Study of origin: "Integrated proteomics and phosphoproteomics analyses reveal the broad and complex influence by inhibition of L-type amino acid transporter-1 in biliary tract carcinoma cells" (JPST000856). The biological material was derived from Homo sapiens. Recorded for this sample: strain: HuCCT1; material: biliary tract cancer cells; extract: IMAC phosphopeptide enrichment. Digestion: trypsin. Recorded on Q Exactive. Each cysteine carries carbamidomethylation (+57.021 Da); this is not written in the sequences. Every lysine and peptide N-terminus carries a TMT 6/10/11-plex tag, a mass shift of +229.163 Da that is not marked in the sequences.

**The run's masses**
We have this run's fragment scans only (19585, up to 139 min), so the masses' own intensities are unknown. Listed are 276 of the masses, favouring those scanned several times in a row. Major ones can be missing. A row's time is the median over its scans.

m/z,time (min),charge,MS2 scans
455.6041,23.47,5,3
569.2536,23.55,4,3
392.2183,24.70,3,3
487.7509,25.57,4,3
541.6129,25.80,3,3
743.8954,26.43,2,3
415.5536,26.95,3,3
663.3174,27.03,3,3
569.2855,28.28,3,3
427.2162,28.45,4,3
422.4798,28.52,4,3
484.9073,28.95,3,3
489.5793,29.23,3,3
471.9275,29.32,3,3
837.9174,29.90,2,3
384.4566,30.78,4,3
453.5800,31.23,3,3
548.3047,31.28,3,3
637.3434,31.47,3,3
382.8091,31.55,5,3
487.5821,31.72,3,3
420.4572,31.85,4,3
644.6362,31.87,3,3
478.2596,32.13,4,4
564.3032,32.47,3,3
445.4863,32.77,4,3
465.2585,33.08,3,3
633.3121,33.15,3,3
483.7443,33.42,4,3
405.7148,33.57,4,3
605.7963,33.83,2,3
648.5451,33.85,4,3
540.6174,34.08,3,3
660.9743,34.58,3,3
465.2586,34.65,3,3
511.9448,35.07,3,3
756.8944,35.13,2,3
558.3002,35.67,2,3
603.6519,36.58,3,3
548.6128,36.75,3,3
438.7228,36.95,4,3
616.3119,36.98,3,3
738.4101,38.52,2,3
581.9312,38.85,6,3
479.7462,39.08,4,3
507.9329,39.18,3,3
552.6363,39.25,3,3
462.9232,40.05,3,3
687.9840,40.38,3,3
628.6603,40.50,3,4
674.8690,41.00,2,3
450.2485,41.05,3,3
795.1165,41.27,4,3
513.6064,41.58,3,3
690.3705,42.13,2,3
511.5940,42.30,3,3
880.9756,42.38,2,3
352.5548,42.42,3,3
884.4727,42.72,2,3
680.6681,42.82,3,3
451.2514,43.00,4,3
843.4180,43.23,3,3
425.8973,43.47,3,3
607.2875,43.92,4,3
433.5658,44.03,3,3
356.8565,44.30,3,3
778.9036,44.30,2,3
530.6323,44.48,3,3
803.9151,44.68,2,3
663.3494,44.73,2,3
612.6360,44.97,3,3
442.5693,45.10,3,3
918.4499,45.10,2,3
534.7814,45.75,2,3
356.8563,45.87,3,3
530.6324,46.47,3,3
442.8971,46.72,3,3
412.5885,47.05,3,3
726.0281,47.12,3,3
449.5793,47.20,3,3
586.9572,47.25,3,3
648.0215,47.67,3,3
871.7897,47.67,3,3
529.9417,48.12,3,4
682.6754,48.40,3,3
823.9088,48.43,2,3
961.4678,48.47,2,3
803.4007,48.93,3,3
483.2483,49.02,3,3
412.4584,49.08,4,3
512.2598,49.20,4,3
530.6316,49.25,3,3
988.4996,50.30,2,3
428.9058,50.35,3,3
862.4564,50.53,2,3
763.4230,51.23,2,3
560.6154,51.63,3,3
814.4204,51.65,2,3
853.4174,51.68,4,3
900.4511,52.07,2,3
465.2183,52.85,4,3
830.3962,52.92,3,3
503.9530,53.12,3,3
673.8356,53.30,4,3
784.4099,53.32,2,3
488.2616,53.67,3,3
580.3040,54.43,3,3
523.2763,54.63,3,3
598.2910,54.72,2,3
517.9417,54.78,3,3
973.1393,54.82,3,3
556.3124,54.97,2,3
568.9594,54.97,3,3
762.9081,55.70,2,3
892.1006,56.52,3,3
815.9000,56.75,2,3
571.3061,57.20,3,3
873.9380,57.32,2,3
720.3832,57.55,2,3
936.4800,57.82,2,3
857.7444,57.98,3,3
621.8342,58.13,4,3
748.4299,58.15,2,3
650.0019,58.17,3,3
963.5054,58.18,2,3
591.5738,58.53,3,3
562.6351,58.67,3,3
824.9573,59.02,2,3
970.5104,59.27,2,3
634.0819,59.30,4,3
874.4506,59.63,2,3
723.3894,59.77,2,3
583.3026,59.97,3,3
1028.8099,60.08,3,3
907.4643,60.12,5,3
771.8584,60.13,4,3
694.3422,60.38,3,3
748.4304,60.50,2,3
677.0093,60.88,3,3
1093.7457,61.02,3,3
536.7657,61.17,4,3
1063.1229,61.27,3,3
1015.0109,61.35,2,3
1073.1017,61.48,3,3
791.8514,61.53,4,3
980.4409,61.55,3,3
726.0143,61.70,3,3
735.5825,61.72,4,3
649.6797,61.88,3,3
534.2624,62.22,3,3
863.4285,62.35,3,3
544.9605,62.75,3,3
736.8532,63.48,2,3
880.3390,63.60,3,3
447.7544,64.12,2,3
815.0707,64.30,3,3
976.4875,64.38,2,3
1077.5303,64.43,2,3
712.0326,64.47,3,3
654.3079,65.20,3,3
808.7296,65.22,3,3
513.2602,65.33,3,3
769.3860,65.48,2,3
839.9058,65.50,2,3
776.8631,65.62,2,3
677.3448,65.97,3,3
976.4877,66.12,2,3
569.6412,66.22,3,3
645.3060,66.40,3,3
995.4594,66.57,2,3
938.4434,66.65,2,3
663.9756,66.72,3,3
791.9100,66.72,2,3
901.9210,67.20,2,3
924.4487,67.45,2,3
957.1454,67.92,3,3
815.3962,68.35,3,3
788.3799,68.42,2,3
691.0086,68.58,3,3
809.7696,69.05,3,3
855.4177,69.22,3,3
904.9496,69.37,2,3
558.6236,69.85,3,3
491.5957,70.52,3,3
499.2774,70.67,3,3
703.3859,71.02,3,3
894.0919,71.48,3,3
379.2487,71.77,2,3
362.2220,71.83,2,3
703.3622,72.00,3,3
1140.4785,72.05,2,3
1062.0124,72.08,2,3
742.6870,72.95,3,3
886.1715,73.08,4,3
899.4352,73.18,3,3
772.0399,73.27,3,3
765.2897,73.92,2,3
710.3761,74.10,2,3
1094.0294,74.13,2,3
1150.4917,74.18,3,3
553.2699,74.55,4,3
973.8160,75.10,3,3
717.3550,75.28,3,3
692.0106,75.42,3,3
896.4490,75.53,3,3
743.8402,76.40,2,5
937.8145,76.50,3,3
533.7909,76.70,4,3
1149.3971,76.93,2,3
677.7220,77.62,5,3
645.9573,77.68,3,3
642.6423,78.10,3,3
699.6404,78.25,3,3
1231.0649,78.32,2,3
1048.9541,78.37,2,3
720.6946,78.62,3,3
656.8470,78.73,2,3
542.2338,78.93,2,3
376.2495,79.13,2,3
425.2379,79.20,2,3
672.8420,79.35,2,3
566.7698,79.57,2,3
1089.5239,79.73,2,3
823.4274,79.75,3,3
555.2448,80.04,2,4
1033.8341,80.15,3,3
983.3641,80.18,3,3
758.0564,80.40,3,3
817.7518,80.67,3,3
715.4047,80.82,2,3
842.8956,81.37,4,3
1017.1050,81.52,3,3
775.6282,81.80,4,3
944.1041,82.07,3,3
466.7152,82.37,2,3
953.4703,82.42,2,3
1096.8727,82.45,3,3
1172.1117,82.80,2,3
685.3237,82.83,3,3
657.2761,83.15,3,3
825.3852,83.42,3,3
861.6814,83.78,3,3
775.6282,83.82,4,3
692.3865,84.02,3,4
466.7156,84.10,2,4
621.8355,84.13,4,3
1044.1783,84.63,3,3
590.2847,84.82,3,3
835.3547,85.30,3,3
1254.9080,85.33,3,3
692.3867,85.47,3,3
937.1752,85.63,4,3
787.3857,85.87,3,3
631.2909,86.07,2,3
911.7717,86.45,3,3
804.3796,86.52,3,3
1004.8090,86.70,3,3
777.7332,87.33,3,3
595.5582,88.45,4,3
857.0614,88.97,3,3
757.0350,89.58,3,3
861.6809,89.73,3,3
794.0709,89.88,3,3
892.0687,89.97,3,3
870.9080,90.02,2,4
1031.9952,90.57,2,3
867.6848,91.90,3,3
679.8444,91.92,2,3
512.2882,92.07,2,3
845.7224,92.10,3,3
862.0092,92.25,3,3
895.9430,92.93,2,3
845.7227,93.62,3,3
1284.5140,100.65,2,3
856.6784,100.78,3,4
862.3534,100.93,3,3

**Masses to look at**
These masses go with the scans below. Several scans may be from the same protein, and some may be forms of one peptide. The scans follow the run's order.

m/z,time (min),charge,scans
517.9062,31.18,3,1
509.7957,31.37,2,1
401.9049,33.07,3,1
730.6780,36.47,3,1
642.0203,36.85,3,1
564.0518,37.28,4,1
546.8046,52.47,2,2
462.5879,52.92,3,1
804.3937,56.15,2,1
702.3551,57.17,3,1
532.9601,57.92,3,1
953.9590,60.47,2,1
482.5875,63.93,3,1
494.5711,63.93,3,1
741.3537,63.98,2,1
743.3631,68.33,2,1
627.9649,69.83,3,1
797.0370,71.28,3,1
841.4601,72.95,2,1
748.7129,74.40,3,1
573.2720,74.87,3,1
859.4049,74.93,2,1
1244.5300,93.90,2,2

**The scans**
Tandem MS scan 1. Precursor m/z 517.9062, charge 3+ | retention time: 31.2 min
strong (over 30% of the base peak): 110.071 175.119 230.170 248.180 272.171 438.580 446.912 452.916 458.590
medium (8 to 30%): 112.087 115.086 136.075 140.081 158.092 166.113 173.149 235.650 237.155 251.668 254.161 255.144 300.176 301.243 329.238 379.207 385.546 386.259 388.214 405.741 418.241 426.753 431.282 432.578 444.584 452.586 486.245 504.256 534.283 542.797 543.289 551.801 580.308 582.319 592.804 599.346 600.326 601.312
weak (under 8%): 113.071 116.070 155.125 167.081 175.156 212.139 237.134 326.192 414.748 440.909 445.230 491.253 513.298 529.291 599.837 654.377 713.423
Matched peaks: 175.12 is y1 +R | 272.17 is y2 +P | 237.16 is b2++ +SR | 158.09 is y1-NH3 | 254.16 is y2-H2O | 255.14 is y2-NH3 | 504.26 is y4-H3PO4 | 379.21 is y6-H3PO4++ | 513.30 is b3-NH3 | 599.35 is b4-H3PO4 | 300.18 is b4-H3PO4++ | 426.75 is b6-H3PO4++ | 112.09 is Imm-R-NH3 | 136.08 is Imm-Y | 230.17 is whole tag
ID: SRGS(+79.97)PRYS(+79.97)PR 95%
From: Serine/arginine-rich splicing factor 1 (SRSF1, Q07955)

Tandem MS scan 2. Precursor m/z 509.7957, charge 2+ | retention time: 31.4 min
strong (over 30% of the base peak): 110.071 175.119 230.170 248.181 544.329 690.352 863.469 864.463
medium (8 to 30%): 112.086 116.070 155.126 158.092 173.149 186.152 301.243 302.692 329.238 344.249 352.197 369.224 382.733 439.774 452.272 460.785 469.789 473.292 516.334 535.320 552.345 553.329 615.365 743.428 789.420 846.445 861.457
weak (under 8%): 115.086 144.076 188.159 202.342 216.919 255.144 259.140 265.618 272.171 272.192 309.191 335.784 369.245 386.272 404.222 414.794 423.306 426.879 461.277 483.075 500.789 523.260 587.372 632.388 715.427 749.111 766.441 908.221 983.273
Matched peaks: 175.12 is y1 +R | 404.22 is y3 +QT | 690.35 is y7 | 329.24 is b1 +V | 473.29 is b3 +GS | 544.33 is b4 +A | 615.37 is b5 +A | 743.43 is b6 +Q | 158.09 is y1-NH3 | 259.14 is y2-NH3 | 301.24 is a1 | 516.33 is a4 | 587.37 is a5 | 715.43 is a6 | 500.79 is p-H2O++ | 112.09 is Imm-R-NH3 | 230.17 is whole tag
ID: VGSAAQTR 99%
From: ATP synthase F(1) complex subunit alpha, mitochondrial (ATP5F1A, P25705)

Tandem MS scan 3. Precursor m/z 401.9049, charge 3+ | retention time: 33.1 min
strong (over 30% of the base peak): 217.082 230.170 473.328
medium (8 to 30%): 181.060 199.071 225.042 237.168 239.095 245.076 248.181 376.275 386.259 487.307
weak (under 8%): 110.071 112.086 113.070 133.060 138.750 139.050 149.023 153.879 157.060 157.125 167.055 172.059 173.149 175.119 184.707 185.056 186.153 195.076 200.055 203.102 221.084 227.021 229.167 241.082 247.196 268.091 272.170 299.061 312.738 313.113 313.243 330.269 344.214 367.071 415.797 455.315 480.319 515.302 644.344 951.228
Matched peaks: 376.28 is y1 +K | 473.33 is y2 +P | 237.17 is y2++ | 386.26 is b2 +GV | 515.30 is b3 +E | 644.34 is b4 +E | 455.32 is y2-H2O | 272.17 is y3-NH3++ | 487.31 is a3 | 230.17 is whole tag
ID: GVEESPK 95%
From: Proline-rich transmembrane protein 2 (PRRT2, Q7Z6L0)

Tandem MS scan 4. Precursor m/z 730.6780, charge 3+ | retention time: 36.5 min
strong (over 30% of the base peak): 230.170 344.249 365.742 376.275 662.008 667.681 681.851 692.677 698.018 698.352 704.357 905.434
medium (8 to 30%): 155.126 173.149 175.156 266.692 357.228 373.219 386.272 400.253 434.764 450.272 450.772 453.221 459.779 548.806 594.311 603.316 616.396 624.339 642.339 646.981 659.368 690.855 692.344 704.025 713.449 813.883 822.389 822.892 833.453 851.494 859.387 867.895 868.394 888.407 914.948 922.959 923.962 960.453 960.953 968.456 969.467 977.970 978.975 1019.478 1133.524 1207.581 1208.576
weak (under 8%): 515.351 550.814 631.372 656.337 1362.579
Matched peaks: 376.28 is y1 +K | 266.69 is y2++ +R | 365.74 is y4++ +PT | 386.27 is b1 +R | 659.37 is b4 +GSE | 905.43 is b6 +MD | 453.22 is b6++ | 1019.48 is b7 +N | 1133.52 is b8 +N | 515.35 is y2-NH3 | 616.40 is y3-NH3 | 713.45 is y4-NH3 | 357.23 is y4-NH3++ | 400.25 is y5-H3PO4++ | 594.31 is y8-H3PO4++ | 642.34 is b4-NH3 | 888.41 is b6-NH3 | 1362.58 is b10-H3PO4 | 631.37 is a4 | 698.02 is p-H3PO4+++ | 230.17 is whole tag | 698.35 is p-H3PO4+++ iso1
ID: RGSEMDNNCS(+79.97)PTRK 99%
From: Methyl-CpG-binding domain protein 4 (MBD4, O95243)

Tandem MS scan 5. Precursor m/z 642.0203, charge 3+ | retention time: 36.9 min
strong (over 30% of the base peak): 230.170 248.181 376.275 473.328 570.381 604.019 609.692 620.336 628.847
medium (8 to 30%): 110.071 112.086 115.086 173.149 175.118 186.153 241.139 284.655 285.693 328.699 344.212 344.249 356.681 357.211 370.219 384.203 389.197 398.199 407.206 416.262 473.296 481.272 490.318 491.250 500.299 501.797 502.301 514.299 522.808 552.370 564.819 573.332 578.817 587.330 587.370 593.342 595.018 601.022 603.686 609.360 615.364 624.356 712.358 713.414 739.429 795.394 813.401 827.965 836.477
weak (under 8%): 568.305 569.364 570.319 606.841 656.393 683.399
Matched peaks: 376.28 is y1 +K | 473.33 is y2 +P | 570.38 is y3 +P | 285.69 is y3++ | 522.81 is b7++ | 587.33 is b8++ +E | 552.37 is y3-H2O | 569.36 is b3-NH3 | 683.40 is b4-NH3 | 514.30 is b7-NH3++ | 578.82 is b8-NH3++ | 628.85 is b9-H3PO4++ | 609.36 is p-H3PO4+++ | 112.09 is Imm-R-NH3 | 230.17 is whole tag
ID: RTVNSTRET(+79.97)PPK 90%
From: Heterochromatin protein 1-binding protein 3 (HP1BP3, Q5SSJ5)

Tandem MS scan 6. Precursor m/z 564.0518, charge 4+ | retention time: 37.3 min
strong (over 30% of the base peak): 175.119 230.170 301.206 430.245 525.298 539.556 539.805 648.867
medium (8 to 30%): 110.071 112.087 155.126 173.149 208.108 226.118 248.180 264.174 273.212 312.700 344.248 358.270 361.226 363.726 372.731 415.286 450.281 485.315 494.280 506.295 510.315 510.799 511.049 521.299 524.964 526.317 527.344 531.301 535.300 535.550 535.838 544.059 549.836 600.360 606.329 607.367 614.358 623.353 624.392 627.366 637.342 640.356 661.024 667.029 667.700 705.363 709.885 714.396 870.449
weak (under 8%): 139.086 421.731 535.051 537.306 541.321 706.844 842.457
Matched peaks: no ion series assigned
ID: unknown

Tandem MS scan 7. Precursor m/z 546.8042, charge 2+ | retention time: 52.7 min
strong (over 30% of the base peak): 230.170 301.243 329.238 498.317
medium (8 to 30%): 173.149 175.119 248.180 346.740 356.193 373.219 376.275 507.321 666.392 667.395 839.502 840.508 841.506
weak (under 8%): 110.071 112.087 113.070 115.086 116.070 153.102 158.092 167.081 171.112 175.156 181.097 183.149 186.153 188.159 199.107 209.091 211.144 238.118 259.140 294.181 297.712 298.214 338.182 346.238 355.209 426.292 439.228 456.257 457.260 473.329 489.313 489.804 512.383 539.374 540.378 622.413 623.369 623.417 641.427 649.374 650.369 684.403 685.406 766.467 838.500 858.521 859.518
Matched peaks: 175.12 is y1 +R | 373.22 is y3 +PT | 329.24 is b1 +V | 426.29 is b2 +P | 539.37 is b3 +L | 158.09 is y1-NH3 | 259.14 is y2-NH3 | 355.21 is y3-H2O | 356.19 is y3-NH3 | 456.26 is y4-H3PO4 | 666.39 is y6-H3PO4 | 622.41 is b4-H3PO4 | 301.24 is a1 | 112.09 is Imm-R-NH3 | 230.17 is whole tag
ID: VPLT(+79.97)PTR 99%
From: Tensin-3 (TNS3, Q68CZ2)

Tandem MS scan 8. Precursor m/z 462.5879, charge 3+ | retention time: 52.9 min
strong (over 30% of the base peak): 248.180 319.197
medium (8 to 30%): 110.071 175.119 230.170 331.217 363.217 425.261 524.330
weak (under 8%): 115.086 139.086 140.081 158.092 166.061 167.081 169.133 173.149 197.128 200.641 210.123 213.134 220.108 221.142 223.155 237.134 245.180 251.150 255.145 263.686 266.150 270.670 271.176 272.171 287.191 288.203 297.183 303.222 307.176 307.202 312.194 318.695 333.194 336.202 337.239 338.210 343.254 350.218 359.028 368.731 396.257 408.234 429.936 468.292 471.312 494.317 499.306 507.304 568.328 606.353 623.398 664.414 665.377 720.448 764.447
Matched peaks: 175.12 is y1 +R | 288.20 is y2 +I | 425.26 is y3 +H | 213.13 is y3++ | 524.33 is y4 +V | 623.40 is y5 +V | 720.45 is y6 +P | 331.22 is b1 +T | 499.31 is b3 +PA | 158.09 is y1-NH3 | 271.18 is y2-NH3 | 408.23 is y3-NH3 | 507.30 is y4-NH3 | 568.33 is b4-H3PO4 | 665.38 is b5-H3PO4 | 764.45 is b6-H3PO4 | 303.22 is a1 | 471.31 is a3 | 336.20 is int VVH | 350.22 is int VHI | 110.07 is Imm-H | 230.17 is whole tag
ID: TPAS(+79.97)PVVHIR 99%
From: Heterogeneous nuclear ribonucleoprotein L (HNRNPL, P14866)

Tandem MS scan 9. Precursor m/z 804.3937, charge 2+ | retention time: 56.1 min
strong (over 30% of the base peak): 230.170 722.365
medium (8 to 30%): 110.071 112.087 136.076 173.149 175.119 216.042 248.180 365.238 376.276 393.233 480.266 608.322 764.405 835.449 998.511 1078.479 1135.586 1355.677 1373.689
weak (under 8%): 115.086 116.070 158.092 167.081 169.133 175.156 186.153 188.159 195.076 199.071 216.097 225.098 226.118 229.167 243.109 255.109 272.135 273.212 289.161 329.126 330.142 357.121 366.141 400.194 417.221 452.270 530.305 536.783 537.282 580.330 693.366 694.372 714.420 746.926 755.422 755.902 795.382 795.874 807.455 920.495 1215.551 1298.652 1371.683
Matched peaks: 175.12 is y1 +R | 289.16 is y2 +N | 417.22 is y3 +Q | 530.31 is y4 +I | 1215.55 is y9 | 393.23 is b1 +Y | 480.27 is b2 +S | 608.32 is b3 +Q | 722.37 is b4 +N | 835.45 is b5 +I | 1078.48 is b6 +Y(+79.97) | 158.09 is y1-NH3 | 272.14 is y2-NH3 | 400.19 is y3-NH3 | 365.24 is a1 | 452.27 is a2 | 580.33 is a3 | 694.37 is a4 | 807.46 is a5 | 795.38 is p-H2O++ | 795.87 is p-NH3++ | 330.14 is int SQN | 112.09 is Imm-R-NH3 | 136.08 is Imm-Y | 216.04 is Imm-Y(ph) | 230.17 is whole tag
ID: YSQNIY(+79.97)IQNR 99%
From: Plakophilin-2 (PKP2, Q99959)

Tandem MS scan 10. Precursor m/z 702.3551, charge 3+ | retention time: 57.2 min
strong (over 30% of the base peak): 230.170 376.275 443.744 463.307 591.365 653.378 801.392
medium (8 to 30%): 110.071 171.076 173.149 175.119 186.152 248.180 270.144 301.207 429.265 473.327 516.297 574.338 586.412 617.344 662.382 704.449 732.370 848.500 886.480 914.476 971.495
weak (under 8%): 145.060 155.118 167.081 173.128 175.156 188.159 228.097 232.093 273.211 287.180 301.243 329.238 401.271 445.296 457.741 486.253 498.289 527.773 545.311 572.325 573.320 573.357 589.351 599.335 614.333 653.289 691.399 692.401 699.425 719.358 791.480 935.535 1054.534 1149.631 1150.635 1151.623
Matched peaks: 376.28 is y1 +K | 463.31 is y2 +S | 591.37 is y3 +Q | 704.45 is y4 +L | 791.48 is y5 +S | 848.50 is y6 +G | 935.54 is y7 +S | 301.21 is b1 +A | 429.27 is b2 +Q | 516.30 is b3 +S | 617.34 is b4 +T | 732.37 is b5 +D | 445.30 is y2-H2O | 573.36 is y3-H2O | 574.34 is y3-NH3 | 287.18 is y3-H2O++ | 498.29 is b3-H2O | 599.34 is b4-H2O | 801.39 is b6-H3PO4 | 914.48 is b7-H3PO4 | 971.50 is b8-H3PO4 | 273.21 is a1 | 401.27 is a2 | 589.35 is a4 | 145.06 is int SG | 232.09 is int SGS | 230.17 is whole tag
ID: AQSTDS(+79.97)LGTSGSLQSK 99%
From: Rab GTPase-binding effector protein 1 (RABEP1, Q15276)

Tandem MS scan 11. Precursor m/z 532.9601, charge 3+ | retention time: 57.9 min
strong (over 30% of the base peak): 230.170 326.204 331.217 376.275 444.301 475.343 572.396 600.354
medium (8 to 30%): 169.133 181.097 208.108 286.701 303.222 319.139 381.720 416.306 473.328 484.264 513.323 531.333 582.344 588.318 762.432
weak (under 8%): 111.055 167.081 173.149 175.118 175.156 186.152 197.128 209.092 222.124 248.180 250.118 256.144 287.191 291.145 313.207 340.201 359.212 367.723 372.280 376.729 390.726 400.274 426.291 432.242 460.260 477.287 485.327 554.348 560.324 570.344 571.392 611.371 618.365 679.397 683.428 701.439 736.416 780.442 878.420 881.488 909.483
Matched peaks: 376.28 is y1 +K | 475.34 is y2 +V | 572.40 is y3 +P | 286.70 is y3++ | 701.44 is y4 +E | 331.22 is b1 +T | 444.30 is b2 +L | 531.33 is b3 +S | 683.43 is y4-H2O | 426.29 is b2-H2O | 513.32 is b3-H2O | 600.35 is b4-H3PO4 | 878.42 is b6-H2O | 303.22 is a1 | 416.31 is a2 | 169.13 is int PV-CO | 197.13 is int PV | 230.17 is whole tag
ID: TLSS(+79.97)PTEPVK 80%; alternatively TLSSPT(+79.97)EPVK 15%
From: Proteasome subunit beta type-10 (PSMB10, P40306)

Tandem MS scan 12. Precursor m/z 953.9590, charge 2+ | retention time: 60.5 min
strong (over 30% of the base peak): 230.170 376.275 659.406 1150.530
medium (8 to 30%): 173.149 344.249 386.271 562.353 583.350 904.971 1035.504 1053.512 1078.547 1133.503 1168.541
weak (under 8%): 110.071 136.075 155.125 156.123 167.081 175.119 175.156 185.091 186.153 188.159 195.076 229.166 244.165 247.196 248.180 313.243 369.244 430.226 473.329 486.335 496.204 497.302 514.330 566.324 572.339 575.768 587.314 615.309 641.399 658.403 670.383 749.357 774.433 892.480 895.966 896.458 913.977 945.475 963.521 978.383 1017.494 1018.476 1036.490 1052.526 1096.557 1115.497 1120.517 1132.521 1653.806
Matched peaks: 376.28 is y1 +K | 562.35 is y2 +W | 659.41 is y3 +P | 774.43 is y4 +D | 1052.53 is y6 +YD | 386.27 is b1 +R | 514.33 is b2 +Q | 641.40 is y3-H2O | 497.30 is b2-NH3 | 583.35 is b3-H3PO4 | 670.38 is b4-H3PO4 | 1035.50 is b7-H3PO4 | 1150.53 is b8-H3PO4 | 575.77 is b8-H3PO4++ | 486.34 is a2 | 904.97 is p-H3PO4++ | 136.08 is Imm-Y | 230.17 is whole tag
ID: RQS(+79.97)SSYDDPWK 55%; alternatively RQSSS(+79.97)YDDPWK 25%; alternatively RQSS(+79.97)SYDDPWK 20%
From: RalBP1-associated Eps domain-containing protein 1 (REPS1, Q96D71)

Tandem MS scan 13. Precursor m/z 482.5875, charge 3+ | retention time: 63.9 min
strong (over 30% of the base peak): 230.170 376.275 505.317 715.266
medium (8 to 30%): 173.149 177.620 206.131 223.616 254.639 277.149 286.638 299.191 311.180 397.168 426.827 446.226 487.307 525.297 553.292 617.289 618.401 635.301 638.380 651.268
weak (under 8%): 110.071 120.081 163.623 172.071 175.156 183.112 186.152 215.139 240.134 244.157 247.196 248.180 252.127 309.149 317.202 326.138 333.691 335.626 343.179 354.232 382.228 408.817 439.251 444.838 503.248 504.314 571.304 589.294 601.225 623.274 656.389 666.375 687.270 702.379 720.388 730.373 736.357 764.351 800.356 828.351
Matched peaks: 376.28 is y1 +K | 505.32 is y2 +E | 618.40 is y3 +L | 525.30 is y7++ | 397.17 is b1 +S(+79.97) | 601.23 is b3 +M(+15.99)G | 715.27 is b4 +N | 828.35 is b5 +L | 487.31 is y2-H2O | 244.16 is y2-H2O++ | 446.23 is b2-H3PO4 | 503.25 is b3-H3PO4 | 617.29 is b4-H3PO4 | 651.27 is b4-CH4SO | 730.37 is b5-H3PO4 | 764.35 is b5-CH4SO | 687.27 is a4 | 800.36 is a5 | 172.07 is int GN | 230.17 is whole tag
ID: S(+79.97)M(+15.99)GNLLEK 99%
From: Plakophilin-2 (PKP2, Q99959)

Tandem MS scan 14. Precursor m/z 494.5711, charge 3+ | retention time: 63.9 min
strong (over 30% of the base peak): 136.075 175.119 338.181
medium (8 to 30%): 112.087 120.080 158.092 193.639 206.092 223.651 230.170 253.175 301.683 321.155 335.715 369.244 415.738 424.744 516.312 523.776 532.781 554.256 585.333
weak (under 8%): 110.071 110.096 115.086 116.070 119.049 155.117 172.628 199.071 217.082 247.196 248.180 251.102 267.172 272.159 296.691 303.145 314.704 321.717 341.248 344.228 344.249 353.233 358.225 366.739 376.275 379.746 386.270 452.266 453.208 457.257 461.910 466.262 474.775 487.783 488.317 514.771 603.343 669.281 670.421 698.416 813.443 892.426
Matched peaks: 175.12 is y1 +R | 338.18 is y2 +Y | 453.21 is y3 +D | 554.26 is y4 +T | 669.28 is y5 +D | 386.27 is b1 +R | 193.64 is b1++ | 267.17 is b2++ +F | 158.09 is y1-NH3 | 321.16 is y2-NH3 | 516.31 is b2-NH3 | 301.68 is b3-H3PO4++ | 358.23 is b4-H3PO4++ | 415.74 is b5-H3PO4++ | 466.26 is b6-H3PO4++ | 523.78 is b7-H3PO4++ | 461.91 is p-H3PO4+++ | 199.07 is int DT-H2O | 217.08 is int DT | 112.09 is Imm-R-NH3 | 120.08 is Imm-F | 136.08 is Imm-Y | 230.17 is whole tag
ID: RFS(+79.97)LDTDYR 99%
From: Probable ribonuclease ZC3H12C (ZC3H12C, Q9C0D7)

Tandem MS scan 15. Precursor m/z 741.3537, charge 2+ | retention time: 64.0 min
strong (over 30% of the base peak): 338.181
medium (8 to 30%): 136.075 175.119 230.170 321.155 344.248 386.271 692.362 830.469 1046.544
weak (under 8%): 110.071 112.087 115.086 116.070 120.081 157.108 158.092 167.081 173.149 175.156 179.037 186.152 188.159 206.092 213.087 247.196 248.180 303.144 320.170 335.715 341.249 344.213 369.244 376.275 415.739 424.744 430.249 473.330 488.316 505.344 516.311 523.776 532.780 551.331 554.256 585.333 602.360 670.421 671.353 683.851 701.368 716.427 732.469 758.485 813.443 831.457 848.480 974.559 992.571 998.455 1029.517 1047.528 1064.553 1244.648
Same neutral mass as scan 14, in a different charge state and at about the same time. A modification may sit on another residue here, which would move the fragments between the two sites. Recurring here: that scan's b1, y1 and y2.
Matched peaks: 175.12 is y1 +R | 338.18 is y2 +Y | 386.27 is b1 +R | 848.48 is b5 | 424.74 is b5++ | 157.11 is y1-H2O | 158.09 is y1-NH3 | 320.17 is y2-H2O | 321.16 is y2-NH3 | 998.46 is y8-H3PO4 | 516.31 is b2-NH3 | 602.36 is b3-H2O | 716.43 is b4-NH3 | 830.47 is b5-H2O | 831.46 is b5-NH3 | 415.74 is b5-H2O++ | 1046.54 is b7-H3PO4 | 523.78 is b7-H3PO4++ | 505.34 is a2 | 692.36 is p-H3PO4++ | 112.09 is Imm-R-NH3 | 120.08 is Imm-F | 136.08 is Imm-Y | 230.17 is whole tag
ID: RFSLDT(+79.97)DYR 80%; alternatively RFS(+79.97)LDTDYR 15%
From: Probable ribonuclease ZC3H12C (ZC3H12C, Q9C0D7)

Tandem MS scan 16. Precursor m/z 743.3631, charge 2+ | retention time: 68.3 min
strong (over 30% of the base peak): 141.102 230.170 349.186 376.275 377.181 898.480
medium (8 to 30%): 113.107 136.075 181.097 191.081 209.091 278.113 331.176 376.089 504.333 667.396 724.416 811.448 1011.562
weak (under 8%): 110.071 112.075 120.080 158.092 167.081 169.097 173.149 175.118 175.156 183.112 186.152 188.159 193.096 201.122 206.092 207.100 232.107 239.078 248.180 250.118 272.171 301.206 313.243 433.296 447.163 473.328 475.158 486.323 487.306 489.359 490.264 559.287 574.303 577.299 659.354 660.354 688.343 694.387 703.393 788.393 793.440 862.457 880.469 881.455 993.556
Matched peaks: 175.12 is y1 +R | 349.19 is y3 +SS | 667.40 is b4 | 158.09 is y1-NH3 | 331.18 is y3-H2O | 110.07 is Imm-H | 120.08 is Imm-F | 230.17 is whole tag
ID: GRHSVGFS(+79.97)SSR 35%; alternatively GRHSVGFSSS(+79.97)R 25%; alternatively GRHSVGFSS(+79.97)SR 20%; alternatively something else 20%
From: Serine-rich coiled-coil domain-containing protein 1 (CCSER1, Q9C0I3), if the peptide is right

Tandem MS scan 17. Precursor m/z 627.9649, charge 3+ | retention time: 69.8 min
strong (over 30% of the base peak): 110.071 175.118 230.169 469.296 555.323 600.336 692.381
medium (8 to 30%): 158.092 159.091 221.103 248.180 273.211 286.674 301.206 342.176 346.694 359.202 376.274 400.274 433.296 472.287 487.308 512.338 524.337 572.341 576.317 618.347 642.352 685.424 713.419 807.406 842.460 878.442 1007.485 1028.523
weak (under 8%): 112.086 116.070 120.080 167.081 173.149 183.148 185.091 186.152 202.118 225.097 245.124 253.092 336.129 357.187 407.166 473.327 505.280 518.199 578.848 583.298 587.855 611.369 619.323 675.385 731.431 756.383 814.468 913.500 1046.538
Matched peaks: 175.12 is y1 +R | 359.20 is y3 +PS | 472.29 is y4 +L | 619.32 is y5 +M(+15.99) | 756.38 is y6 +H | 301.21 is b1 +A | 400.27 is b2 +V | 158.09 is y1-NH3 | 245.12 is y2-NH3 | 342.18 is y3-NH3 | 555.32 is y5-CH4SO | 692.38 is y6-CH4SO | 807.41 is y7-CH4SO | 878.44 is y8-CH4SO | 1007.49 is y9-CH4SO | 469.30 is b3-H3PO4 | 600.34 is b4-H3PO4 | 713.42 is b5-H3PO4 | 842.46 is b6-H3PO4 | 913.50 is b7-H3PO4 | 1028.52 is b8-H3PO4 | 583.30 is b9-H3PO4++ | 273.21 is a1 | 167.08 is int PS-H2O | 185.09 is int PS | 225.10 is int DH-CO | 253.09 is int DH | 110.07 is Imm-H | 112.09 is Imm-R-NH3 | 230.17 is whole tag
ID: AVS(+79.97)MLEADHM(+15.99)LPSR 99%
From: Plakophilin-2 (PKP2, Q99959)

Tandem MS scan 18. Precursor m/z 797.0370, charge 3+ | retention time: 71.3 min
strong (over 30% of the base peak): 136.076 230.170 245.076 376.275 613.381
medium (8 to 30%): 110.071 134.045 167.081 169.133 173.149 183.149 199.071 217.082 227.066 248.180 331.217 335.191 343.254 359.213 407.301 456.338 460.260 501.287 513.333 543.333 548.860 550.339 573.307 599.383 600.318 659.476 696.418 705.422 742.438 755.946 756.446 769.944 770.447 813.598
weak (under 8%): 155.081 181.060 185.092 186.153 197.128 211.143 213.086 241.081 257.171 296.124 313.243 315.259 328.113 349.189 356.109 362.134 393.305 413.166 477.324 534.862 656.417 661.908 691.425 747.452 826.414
Matched peaks: 134.05 is y1 +D | 343.25 is b1 +L | 456.34 is b2 +L | 813.60 is b3 +K | 407.30 is b3++ | 548.86 is b6++ +PGE | 613.38 is b7++ +E | 661.91 is b8++ +P | 705.42 is b9++ +S | 769.94 is b10++ +E | 245.08 is y2-H2O | 696.42 is b9-H2O++ | 315.26 is a1 | 413.17 is int PGEE | 136.08 is Imm-Y | 230.17 is whole tag | 770.45 is b10++ iso1
ID: LLKPGEEPSEY(+79.97)TDEED 60%; alternatively LLKPGEEPSEYT(+79.97)DEED 35%
From: Membrane-associated progesterone receptor component 2 (PGRMC2, O15173)

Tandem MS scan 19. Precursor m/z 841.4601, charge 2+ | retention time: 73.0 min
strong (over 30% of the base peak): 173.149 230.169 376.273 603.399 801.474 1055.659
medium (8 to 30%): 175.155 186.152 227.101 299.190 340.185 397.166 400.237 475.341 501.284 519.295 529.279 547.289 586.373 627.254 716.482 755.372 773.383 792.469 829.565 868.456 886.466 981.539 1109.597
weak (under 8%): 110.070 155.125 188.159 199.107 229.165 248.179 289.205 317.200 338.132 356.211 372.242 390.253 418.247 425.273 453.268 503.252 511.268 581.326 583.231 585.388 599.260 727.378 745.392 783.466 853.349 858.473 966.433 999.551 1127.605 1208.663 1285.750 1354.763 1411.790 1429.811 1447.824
Matched peaks: 376.27 is y1 +K | 475.34 is y2 +V | 603.40 is y3 +Q | 716.48 is y4 +I | 829.57 is y5 +L | 1055.66 is y7 +PE | 1285.75 is y9 +TE | 397.17 is b1 +S(+79.97) | 627.25 is b3 +TE | 853.35 is b5 +PE | 966.43 is b6 +L | 585.39 is y3-H2O | 586.37 is y3-NH3 | 400.24 is b2-H3PO4 | 529.28 is b3-H3PO4 | 755.37 is b5-H3PO4 | 868.46 is b6-H3PO4 | 981.54 is b7-H3PO4 | 1109.60 is b8-H3PO4 | 1208.66 is b9-H3PO4 | 599.26 is a3 | 792.47 is p-H3PO4++ | 199.11 is int EP-CO | 227.10 is int EP | 340.19 is int PEL | 453.27 is int PELI | 581.33 is int PELIQ | 230.17 is whole tag
ID: S(+79.97)TEPELIQVK 95%
From: Neutral amino acid transporter B(0) (SLC1A5, Q15758)

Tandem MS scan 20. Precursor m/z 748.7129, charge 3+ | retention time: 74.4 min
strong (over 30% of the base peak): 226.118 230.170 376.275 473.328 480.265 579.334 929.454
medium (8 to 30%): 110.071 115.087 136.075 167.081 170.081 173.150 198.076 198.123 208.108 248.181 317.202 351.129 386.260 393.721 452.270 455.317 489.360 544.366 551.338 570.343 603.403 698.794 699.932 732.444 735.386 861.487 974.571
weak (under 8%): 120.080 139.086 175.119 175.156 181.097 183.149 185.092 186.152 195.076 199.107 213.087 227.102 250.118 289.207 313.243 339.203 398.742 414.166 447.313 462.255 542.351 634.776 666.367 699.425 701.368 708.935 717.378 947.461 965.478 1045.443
Matched peaks: 376.28 is y1 +K | 489.36 is y2 +L | 603.40 is y3 +N | 732.44 is y4 +E | 861.49 is y5 +E | 974.57 is y6 +L | 317.20 is b1 +S | 480.27 is b2 +Y | 579.33 is b3 +V | 666.37 is b4 +S | 1045.44 is b7 +S(+79.97)PD | 462.26 is b2-H2O | 735.39 is b5-H3PO4 | 947.46 is b7-H3PO4 | 289.21 is a1 | 452.27 is a2 | 551.34 is a3 | 339.20 is int PQL | 136.08 is Imm-Y | 230.17 is whole tag
ID: SYVSS(+79.97)PDPQLEENLK 98%
From: Probable ribonuclease ZC3H12C (ZC3H12C, Q9C0D7)

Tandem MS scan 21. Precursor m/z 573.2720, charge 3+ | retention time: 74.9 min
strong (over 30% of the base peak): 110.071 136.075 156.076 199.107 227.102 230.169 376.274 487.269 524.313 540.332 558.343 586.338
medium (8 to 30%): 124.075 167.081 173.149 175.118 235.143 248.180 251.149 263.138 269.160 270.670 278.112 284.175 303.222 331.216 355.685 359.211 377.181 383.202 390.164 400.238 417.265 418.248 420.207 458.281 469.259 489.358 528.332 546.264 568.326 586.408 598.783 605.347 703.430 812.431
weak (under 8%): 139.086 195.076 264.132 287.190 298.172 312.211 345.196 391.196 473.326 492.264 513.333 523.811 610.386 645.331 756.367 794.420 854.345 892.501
Matched peaks: 156.08 is y1 +H | 269.16 is y2 +L | 383.20 is y3 +N | 546.26 is y4 +Y | 645.33 is y5 +V | 331.22 is b1 +T | 418.25 is b2 +S | 251.15 is y2-H2O | 400.24 is b2-H2O | 487.27 is b3-H3PO4 | 586.34 is b4-H3PO4 | 812.43 is b6-H3PO4 | 303.22 is a1 | 199.11 is int PE-CO | 227.10 is int PE | 235.14 is int YV-CO | 263.14 is int YV | 278.11 is int YN | 377.18 is int VYN | 390.16 is int PEY | 391.20 is int YNL | 110.07 is Imm-H | 136.08 is Imm-Y | 230.17 is whole tag
ID: TSS(+79.97)VPEYVYNLH 90%
From: Plakophilin-2 (PKP2, Q99959)

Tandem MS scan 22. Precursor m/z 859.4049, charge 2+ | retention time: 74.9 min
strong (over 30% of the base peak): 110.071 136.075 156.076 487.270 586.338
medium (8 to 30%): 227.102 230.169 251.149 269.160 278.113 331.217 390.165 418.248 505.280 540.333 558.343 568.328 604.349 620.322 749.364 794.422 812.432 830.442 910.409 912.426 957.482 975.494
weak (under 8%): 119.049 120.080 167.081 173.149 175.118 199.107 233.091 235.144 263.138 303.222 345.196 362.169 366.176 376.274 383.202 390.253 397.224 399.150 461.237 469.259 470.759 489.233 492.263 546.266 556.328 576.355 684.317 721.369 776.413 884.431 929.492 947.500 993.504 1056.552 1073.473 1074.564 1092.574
The same neutral mass as scan 21, in a different charge state and at about the same time. Recurring here: that scan's b1, b2, y1, y2, y3 and y4.
Matched peaks: 156.08 is y1 +H | 269.16 is y2 +L | 383.20 is y3 +N | 546.27 is y4 +Y | 331.22 is b1 +T | 418.25 is b2 +S | 684.32 is b4 +S(+79.97)V | 910.41 is b6 +PE | 1073.47 is b7 +Y | 251.15 is y2-H2O | 366.18 is y3-NH3 | 487.27 is b3-H3PO4 | 586.34 is b4-H3PO4 | 812.43 is b6-H3PO4 | 975.49 is b7-H3PO4 | 1074.56 is b8-H3PO4 | 303.22 is a1 | 390.25 is a2 | 199.11 is int PE-CO | 227.10 is int PE | 235.14 is int YV-CO | 263.14 is int YV | 278.11 is int YN | 390.17 is int PEY | 489.23 is int VPEY | 110.07 is Imm-H | 136.08 is Imm-Y | 230.17 is whole tag
ID: TSS(+79.97)VPEYVYNLH 95%
From: Plakophilin-2 (PKP2, Q99959)

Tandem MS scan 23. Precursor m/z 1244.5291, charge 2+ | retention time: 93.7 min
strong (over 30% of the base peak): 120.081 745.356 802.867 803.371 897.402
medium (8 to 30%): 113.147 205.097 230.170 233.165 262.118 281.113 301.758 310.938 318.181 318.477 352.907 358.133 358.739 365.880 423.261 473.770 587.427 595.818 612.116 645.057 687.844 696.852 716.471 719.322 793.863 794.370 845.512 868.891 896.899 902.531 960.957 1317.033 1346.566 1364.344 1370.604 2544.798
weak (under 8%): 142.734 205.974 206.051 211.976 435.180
Matched peaks: 281.11 is y2 +FD | 587.43 is b1 +K | 716.47 is b2 +E | 845.51 is b3 +E | 687.84 is b8-H3PO4++ | 745.36 is b9-H3PO4++ | 802.87 is b10-H3PO4++ | 896.90 is b12-H3PO4++ | 262.12 is int GFG | 318.18 is int FGL | 120.08 is Imm-F | 230.17 is whole tag | 803.37 is b10-H3PO4++ iso1
ID: KEESEES(+79.97)DDDMGFGLFD 95%
From: Large ribosomal subunit protein P2 (RPLP2, P05387) (or a close relative)

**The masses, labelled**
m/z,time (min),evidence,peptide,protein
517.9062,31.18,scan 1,SRGS(+79.97)PRYS(+79.97)PR,SRSF1
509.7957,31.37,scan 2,VGSAAQTR,ATP5F1A
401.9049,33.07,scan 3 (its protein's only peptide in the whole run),GVEESPK,PRRT2 (rests on one peptide)
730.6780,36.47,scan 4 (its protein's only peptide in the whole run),RGSEMDNNCS(+79.97)PTRK,MBD4 (rests on one peptide)
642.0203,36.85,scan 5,RTVNSTRET(+79.97)PPK,HP1BP3
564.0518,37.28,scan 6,unassigned,-
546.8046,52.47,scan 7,VPLT(+79.97)PTR,TNS3
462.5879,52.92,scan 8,TPAS(+79.97)PVVHIR,HNRNPL
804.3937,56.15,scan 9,YSQNIY(+79.97)IQNR,PKP2
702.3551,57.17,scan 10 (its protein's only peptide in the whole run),AQSTDS(+79.97)LGTSGSLQSK,RABEP1 (rests on one peptide)
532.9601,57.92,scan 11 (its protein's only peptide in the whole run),TLSS(+79.97)PTEPVK (site uncertain),PSMB10 (rests on one peptide)
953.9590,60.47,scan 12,RQS(+79.97)SSYDDPWK (site uncertain),REPS1
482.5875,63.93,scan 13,S(+79.97)M(+15.99)GNLLEK,PKP2
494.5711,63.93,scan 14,RFS(+79.97)LDTDYR,ZC3H12C
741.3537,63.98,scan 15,RFSLDT(+79.97)DYR (site uncertain),ZC3H12C
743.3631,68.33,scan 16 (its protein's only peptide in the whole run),GRHSVGFS(+79.97)SSR (only a guess),"CCSER1, if the peptide is right (rests on one peptide)"
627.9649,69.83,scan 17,AVS(+79.97)MLEADHM(+15.99)LPSR,PKP2
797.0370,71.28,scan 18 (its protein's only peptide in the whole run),LLKPGEEPSEY(+79.97)TDEED (site uncertain),PGRMC2 (rests on one peptide)
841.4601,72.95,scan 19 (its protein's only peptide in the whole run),S(+79.97)TEPELIQVK,SLC1A5 (rests on one peptide)
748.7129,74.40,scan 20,SYVSS(+79.97)PDPQLEENLK,ZC3H12C
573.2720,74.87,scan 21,TSS(+79.97)VPEYVYNLH,PKP2
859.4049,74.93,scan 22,TSS(+79.97)VPEYVYNLH,PKP2
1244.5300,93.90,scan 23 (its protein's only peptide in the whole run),KEESEES(+79.97)DDDMGFGLFD,RPLP2 (or a close relative) (rests on one peptide)

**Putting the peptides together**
- Scans 9, 13, 17, 21 and 22: 4 peptides of Plakophilin-2 (PKP2, Q99959). These scans cover residues 80-91, 251-258, 356-369 and 626-635 of its 881 residues.
- Scans 14, 15 and 20: 2 peptides of Probable ribonuclease ZC3H12C (ZC3H12C, Q9C0D7). These scans cover residues 610-618 and 647-661 of its 883 residues.